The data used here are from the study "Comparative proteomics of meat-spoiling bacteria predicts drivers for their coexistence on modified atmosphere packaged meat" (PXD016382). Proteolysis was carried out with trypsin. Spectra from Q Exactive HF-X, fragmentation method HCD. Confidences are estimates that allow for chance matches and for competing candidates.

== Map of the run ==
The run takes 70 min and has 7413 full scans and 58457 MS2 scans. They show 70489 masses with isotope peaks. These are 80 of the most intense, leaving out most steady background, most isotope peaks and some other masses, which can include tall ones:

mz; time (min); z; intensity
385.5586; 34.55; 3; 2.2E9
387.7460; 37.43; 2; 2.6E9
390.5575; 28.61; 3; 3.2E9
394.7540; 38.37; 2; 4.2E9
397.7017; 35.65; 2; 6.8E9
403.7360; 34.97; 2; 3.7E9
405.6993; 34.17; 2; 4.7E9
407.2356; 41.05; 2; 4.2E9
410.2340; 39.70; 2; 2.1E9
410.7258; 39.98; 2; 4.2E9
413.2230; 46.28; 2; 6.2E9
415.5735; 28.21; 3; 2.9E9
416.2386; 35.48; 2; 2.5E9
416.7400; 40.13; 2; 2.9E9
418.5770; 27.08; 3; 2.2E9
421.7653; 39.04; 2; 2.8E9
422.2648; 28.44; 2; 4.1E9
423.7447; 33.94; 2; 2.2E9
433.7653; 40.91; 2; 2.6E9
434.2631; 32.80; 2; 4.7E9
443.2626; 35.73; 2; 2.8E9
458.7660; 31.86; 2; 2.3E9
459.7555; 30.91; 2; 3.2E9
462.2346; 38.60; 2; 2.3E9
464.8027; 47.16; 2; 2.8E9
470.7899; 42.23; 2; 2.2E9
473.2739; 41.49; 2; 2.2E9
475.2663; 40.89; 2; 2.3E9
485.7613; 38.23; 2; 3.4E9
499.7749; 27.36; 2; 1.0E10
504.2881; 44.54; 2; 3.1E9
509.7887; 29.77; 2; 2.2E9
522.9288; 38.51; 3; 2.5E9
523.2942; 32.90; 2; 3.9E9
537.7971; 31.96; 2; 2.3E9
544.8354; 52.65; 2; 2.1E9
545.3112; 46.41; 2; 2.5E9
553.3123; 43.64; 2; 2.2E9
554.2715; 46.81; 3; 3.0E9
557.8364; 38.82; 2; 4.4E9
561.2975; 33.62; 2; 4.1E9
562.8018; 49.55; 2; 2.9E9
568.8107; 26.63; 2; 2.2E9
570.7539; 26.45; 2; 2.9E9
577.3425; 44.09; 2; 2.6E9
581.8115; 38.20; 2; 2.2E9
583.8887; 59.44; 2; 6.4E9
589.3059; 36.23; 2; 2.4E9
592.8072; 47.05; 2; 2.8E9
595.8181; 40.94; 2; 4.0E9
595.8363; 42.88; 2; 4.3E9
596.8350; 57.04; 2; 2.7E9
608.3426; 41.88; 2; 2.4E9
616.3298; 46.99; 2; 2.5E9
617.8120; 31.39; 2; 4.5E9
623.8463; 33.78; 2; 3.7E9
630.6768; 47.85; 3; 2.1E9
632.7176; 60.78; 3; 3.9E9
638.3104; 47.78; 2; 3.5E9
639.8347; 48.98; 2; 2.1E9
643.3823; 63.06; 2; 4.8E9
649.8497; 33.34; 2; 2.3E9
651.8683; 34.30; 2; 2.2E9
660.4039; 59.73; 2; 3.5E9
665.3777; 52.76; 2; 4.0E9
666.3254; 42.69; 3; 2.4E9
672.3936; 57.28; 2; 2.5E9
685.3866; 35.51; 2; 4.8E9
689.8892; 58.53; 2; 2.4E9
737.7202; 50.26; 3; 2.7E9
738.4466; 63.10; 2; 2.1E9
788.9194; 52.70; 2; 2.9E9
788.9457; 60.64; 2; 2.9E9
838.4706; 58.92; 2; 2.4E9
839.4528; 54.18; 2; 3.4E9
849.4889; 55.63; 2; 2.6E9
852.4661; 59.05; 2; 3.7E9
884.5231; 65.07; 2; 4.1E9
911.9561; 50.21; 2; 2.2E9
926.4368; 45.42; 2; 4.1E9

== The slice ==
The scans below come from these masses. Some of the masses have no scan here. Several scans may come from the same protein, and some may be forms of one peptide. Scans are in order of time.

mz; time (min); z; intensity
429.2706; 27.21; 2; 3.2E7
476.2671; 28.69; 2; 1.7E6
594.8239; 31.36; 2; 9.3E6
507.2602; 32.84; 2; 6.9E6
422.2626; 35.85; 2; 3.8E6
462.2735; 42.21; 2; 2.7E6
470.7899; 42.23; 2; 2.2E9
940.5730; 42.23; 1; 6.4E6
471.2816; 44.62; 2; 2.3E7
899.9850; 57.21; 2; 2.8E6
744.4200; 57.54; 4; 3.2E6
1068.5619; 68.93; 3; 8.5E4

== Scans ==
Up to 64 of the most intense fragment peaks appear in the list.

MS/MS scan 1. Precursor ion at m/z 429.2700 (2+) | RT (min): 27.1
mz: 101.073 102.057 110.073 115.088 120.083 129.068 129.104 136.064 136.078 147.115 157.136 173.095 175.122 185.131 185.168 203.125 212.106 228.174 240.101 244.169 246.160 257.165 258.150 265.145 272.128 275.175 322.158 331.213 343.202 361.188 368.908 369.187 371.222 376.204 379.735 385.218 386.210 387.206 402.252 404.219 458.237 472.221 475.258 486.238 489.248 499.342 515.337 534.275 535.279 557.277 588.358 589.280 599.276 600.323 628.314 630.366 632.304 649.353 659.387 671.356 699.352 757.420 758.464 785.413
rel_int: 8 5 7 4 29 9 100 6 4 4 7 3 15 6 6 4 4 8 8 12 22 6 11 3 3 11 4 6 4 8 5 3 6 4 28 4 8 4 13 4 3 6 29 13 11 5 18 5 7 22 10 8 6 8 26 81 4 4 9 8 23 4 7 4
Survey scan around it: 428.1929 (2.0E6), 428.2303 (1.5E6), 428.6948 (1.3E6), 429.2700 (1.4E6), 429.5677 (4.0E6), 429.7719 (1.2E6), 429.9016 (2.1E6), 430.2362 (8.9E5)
Peptide candidates:
  VKDLAGVR (confident)
Protein: Small ribosomal subunit protein uS12 (rpsL, A0A1D2LJ93)
Fragment annotation:
175.122,y(1)
228.174,b(2)
257.165,y(2)-NH3
331.213,y(3)
343.202,b(3)
371.222,y(7)-NH3^2+
379.735,y(7)^2+
402.252,y(4)
515.337,y(5)
630.366,y(6)
758.464,y(7)

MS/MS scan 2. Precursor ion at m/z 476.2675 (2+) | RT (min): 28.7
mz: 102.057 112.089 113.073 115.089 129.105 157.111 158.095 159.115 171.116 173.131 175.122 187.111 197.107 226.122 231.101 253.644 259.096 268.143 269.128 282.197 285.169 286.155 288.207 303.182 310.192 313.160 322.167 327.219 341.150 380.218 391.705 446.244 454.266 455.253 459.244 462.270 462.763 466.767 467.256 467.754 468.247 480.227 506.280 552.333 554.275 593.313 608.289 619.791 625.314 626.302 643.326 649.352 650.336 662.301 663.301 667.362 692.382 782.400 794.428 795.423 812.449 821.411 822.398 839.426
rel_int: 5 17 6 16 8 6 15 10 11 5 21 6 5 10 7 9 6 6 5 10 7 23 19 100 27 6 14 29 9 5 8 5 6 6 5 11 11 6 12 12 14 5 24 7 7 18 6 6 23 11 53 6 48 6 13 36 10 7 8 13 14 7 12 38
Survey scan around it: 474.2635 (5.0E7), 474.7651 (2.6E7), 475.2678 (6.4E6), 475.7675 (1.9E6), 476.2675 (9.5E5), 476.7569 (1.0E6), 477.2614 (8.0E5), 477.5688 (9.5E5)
Peptide candidates:
  REGHPSLR (leaning)
Protein: Peptide deformylase (defB, A0A1D2K9P2), if the peptide is right
Fragment annotation:
102.057,immonium E
112.089,immonium R-NH3
157.111,y(1)-H2O
158.095,y(1)-NH3
175.122,y(1)
268.143,b(2)-H2O
269.128,b(2)-NH3
286.155,b(2)
288.207,y(2)
467.256,p-H2O^2+
467.754,p-NH3^2+
649.352,y(6)-NH3
795.423,y(7)

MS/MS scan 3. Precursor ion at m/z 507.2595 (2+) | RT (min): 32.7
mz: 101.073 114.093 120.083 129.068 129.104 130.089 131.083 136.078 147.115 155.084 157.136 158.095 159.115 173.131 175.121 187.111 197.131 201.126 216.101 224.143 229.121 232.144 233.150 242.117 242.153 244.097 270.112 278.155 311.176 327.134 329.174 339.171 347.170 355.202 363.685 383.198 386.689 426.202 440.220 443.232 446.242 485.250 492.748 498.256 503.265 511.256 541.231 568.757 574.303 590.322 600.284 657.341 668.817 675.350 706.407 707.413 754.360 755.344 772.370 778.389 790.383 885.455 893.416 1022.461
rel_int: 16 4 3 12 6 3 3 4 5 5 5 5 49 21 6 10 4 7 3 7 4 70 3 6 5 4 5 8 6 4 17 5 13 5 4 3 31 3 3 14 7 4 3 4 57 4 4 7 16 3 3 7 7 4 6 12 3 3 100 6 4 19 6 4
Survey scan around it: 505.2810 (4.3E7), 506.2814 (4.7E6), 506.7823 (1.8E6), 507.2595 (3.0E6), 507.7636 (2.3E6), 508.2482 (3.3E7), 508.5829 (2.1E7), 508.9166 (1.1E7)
Peptide candidates:
  GALD(-h2o)TAGVDGR (fairly confident)
  GALDT(-h2o)AGVDGR (doubtful)
Protein: Small ribosomal subunit protein uS12 (rpsL, A0A1D2LJ93)
Fragment annotation (best match):
101.073,a(2)
129.068,b(2)
158.095,y(1)-NH3
175.121,y(1)
224.143,b(3)-H2O
232.144,y(2)
242.153,b(3)
270.112,int D(-h2o)TA
311.176,a(4)
327.134,int D(-h2o)TAG
329.174,y(7)-H2O^2+
339.171,b(4)
347.170,y(3)
383.198,int ALD(-h2o)T
386.689,y(8)^2+
440.220,b(5)
443.232,y(9)^2+
446.242,y(4)
485.250,y(5)-H2O
498.256,p-H2O^2+
503.265,y(5)
511.256,b(6)
574.303,y(6)
657.341,y(7)-H2O
675.350,y(7)
754.360,y(8)-H2O
755.344,y(8)-NH3
772.370,y(8)
885.455,y(9)

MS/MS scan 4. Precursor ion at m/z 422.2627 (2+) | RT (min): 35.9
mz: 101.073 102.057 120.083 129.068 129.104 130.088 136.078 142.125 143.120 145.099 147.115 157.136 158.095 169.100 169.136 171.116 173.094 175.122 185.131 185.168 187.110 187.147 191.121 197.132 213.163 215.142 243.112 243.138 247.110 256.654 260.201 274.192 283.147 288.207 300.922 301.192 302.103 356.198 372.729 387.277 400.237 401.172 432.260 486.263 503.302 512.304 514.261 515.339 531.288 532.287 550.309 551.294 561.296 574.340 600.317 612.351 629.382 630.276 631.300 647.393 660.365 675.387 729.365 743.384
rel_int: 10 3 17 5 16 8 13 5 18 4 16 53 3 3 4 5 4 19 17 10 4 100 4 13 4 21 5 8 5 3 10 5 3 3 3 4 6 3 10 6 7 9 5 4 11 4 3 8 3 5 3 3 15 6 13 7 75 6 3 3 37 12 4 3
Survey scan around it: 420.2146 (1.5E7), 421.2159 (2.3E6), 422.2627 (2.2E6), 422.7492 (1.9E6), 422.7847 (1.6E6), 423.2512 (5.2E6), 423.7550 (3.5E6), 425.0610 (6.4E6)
Peptide candidates:
  TINQLVR (confident)
Protein: Small ribosomal subunit protein uS12 (rpsL, A0A1D2LJ93)
Fragment annotation:
101.073,immonium Q
158.095,y(1)-NH3
175.122,y(1)
187.147,a(2)
197.132,b(2)-H2O
215.142,b(2)
274.192,y(2)
301.192,a(3)
356.198,int INQ
387.277,y(3)
515.339,y(4)
612.351,y(5)-NH3
629.382,y(5)

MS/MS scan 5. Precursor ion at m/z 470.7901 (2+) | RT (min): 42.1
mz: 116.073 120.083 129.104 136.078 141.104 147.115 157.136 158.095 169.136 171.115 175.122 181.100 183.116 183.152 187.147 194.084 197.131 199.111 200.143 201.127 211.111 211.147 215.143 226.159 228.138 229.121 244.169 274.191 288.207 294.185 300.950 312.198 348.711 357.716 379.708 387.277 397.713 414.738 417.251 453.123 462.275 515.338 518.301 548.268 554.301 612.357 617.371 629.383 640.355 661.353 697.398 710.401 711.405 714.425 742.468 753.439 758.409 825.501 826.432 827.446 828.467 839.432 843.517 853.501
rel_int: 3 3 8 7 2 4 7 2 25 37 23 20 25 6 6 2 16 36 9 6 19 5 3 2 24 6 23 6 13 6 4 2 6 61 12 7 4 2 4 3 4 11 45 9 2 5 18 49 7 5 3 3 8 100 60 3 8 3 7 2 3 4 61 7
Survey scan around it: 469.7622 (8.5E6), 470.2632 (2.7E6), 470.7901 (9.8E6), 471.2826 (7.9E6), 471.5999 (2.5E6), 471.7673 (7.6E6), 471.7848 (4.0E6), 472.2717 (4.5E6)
Relative to scan 4, this peptide measures about 97.05 Da heavier. The peaks in common include that scan's y(1), y(2), y(3), y(4) and y(5). Shifted by that mass: scan 4's b(2) to 312.198 (b(3) here).
Peptide candidates:
  PTINQLVR (confident)
Protein: Small ribosomal subunit protein uS12 (rpsL, A0A1D2LJ93)
Fragment annotation:
158.095,y(1)-NH3
171.115,a(2)
175.122,y(1)
181.100,b(2)-H2O
199.111,b(2)
274.191,y(2)
294.185,b(3)-H2O
312.198,b(3)
387.277,y(3)
462.275,p-NH3^2+
515.338,y(4)
554.301,b(5)
612.357,y(5)-NH3
629.383,y(5)
742.468,y(6)
825.501,y(7)-H2O
843.517,y(7)

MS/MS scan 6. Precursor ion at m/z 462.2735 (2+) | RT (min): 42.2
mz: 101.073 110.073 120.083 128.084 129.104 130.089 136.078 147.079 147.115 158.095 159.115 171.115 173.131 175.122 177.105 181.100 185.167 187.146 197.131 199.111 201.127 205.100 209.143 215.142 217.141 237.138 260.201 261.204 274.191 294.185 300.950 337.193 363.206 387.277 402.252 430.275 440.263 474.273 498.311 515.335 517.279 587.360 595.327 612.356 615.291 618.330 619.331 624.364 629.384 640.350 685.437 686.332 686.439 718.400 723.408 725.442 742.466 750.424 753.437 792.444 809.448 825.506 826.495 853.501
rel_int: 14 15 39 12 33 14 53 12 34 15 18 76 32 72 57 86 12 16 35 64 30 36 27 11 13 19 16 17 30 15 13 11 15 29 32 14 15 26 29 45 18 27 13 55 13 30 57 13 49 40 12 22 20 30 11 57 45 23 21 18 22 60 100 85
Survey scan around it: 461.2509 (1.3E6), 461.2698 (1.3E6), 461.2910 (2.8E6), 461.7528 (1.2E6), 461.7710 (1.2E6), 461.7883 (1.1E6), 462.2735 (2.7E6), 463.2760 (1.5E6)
Peptide candidates: no peptide assigned

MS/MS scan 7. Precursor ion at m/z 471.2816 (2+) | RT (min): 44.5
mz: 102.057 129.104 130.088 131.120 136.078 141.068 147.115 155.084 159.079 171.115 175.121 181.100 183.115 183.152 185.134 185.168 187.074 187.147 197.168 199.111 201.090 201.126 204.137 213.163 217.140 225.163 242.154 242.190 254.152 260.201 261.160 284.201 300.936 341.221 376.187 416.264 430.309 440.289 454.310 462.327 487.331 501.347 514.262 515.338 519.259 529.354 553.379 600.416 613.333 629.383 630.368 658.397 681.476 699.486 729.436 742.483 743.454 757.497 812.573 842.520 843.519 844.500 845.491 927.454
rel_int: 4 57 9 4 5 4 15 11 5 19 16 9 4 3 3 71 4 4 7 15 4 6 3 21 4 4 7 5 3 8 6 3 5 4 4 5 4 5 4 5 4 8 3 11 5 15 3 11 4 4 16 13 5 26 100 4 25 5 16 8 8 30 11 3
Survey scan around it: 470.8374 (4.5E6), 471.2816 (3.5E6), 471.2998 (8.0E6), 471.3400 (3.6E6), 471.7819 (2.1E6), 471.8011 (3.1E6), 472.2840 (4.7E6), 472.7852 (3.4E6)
Against scan 5, the neutral mass is about 0.98 Da heavier. Recurring here: scan 5's b(2), y(1) and y(4). Moved by the same mass: that scan's y(5) to 630.368, y(6) to 743.454, y(7) to 844.500.
Peptide candidates:
  PTIN(deam)QLVR (confident)
Protein: Small ribosomal subunit protein uS12 (rpsL, A0A1D2LJ93)
Fragment annotation:
171.115,a(2)
175.121,y(1)
181.100,b(2)-H2O
199.111,b(2)
284.201,a(3)
341.221,int QLV
515.338,y(4)
630.368,y(5)
743.454,y(6)
844.500,y(7)

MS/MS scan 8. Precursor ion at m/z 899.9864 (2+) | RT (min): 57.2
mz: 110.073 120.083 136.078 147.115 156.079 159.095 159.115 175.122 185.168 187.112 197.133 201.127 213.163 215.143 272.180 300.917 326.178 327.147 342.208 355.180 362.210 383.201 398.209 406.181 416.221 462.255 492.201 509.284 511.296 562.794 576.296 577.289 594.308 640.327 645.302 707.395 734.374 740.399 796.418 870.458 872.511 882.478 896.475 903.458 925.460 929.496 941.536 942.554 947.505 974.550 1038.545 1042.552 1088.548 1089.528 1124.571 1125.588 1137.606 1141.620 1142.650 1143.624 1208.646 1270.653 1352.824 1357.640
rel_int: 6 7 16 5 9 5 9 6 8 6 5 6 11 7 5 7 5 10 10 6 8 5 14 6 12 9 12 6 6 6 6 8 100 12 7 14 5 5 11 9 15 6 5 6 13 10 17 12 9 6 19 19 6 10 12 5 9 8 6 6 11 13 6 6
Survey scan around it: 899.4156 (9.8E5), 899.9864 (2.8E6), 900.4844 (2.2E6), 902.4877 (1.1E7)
Peptide candidates:
  LTNSIEVTAYIPGIGHN (confident)
Protein: Small ribosomal subunit protein uS12 (rpsL, A0A1D2LJ93)
Fragment annotation:
110.073,immonium H
136.078,immonium Y
197.133,b(2)-H2O
201.127,int SI
215.143,b(2)
327.147,y(3)
342.208,int IEV
398.209,b(4)-H2O
416.221,b(4)
462.255,int PGIGH
511.296,b(5)-H2O
562.794,y(11)-NH3^2+
577.289,y(6)-NH3
594.308,y(6)
707.395,y(7)
740.399,b(7)-NH3
870.458,y(8)
1042.552,y(10)
1141.620,y(11)
1270.653,y(12)

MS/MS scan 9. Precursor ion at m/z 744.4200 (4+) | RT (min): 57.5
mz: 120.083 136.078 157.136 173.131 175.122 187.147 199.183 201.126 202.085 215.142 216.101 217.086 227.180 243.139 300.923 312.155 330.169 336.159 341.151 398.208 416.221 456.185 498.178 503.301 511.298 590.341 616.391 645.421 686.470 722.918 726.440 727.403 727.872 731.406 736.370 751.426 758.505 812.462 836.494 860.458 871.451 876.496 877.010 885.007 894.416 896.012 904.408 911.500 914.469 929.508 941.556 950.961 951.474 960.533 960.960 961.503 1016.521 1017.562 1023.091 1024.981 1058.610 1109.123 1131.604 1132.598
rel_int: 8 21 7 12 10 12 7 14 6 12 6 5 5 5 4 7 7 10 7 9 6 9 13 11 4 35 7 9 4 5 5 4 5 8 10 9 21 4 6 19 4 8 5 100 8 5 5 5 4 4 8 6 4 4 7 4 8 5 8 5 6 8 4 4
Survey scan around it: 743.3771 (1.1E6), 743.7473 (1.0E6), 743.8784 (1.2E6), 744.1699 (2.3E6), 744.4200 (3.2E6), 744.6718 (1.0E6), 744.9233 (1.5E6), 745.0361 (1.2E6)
Peptide candidates:
  LTNSIEVTAYIPGIGHNLQEHSVVLIR at M+1 (fairly confident)
Protein: Small ribosomal subunit protein uS12 (rpsL, A0A1D2LJ93)
Fragment annotation:
136.078,immonium Y
173.131,int SI-CO
175.122,y(1)
187.147,a(2)
199.183,int LI-CO
201.126,int SI
202.085,int NS
215.142,b(2)
216.101,int TN
227.180,int LI
243.139,int IE
330.169,int SIE
336.159,int TAY
398.208,b(4)-H2O
416.221,b(4)
511.298,b(5)-H2O
590.341,y(16)^3+
686.470,y(6)
722.918,y(12)^2+
751.426,y(13)^2+
876.496,y(16)-NH3^2+
885.007,y(16)^2+
911.500,b(9)-H2O
929.508,b(9)
941.556,y(17)^2+
1023.091,y(18)^2+
1058.610,y(19)^2+
1109.123,y(20)^2+

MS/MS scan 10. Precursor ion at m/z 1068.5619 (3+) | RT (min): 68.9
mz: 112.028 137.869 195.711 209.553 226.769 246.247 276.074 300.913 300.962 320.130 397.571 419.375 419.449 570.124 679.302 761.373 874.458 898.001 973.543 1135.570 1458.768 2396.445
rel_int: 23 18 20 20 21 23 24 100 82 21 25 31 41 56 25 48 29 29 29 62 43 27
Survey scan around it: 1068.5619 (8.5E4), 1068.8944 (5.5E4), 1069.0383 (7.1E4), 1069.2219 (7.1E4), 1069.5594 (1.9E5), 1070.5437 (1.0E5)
Peptide candidates: no peptide assigned

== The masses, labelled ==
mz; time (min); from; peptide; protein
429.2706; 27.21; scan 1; VKDLAGVR; rpsL
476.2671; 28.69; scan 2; REGHPSLR (uncertain); defB, if the peptide is right
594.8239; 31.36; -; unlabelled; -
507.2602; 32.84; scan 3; GALD(-h2o)TAGVDGR (site uncertain); rpsL
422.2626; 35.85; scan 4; TINQLVR; rpsL
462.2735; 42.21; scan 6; unlabelled; -
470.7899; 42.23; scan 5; PTINQLVR; rpsL
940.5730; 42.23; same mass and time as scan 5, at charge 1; PTINQLVR; rpsL
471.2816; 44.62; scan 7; PTIN(deam)QLVR; rpsL
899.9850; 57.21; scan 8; LTNSIEVTAYIPGIGHN; rpsL
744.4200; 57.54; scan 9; LTNSIEVTAYIPGIGHNLQEHSVVLIR at M+1; rpsL
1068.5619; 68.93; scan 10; unlabelled; -

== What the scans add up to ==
- Scans 1, 3, 4, 5, 7, 8 and 9: 6 peptides of Small ribosomal subunit protein uS12 (rpsL, A0A1D2LJ93). These scans cover residues 2-9, 70-96, 100-107 and 113-123 of its 137 residues.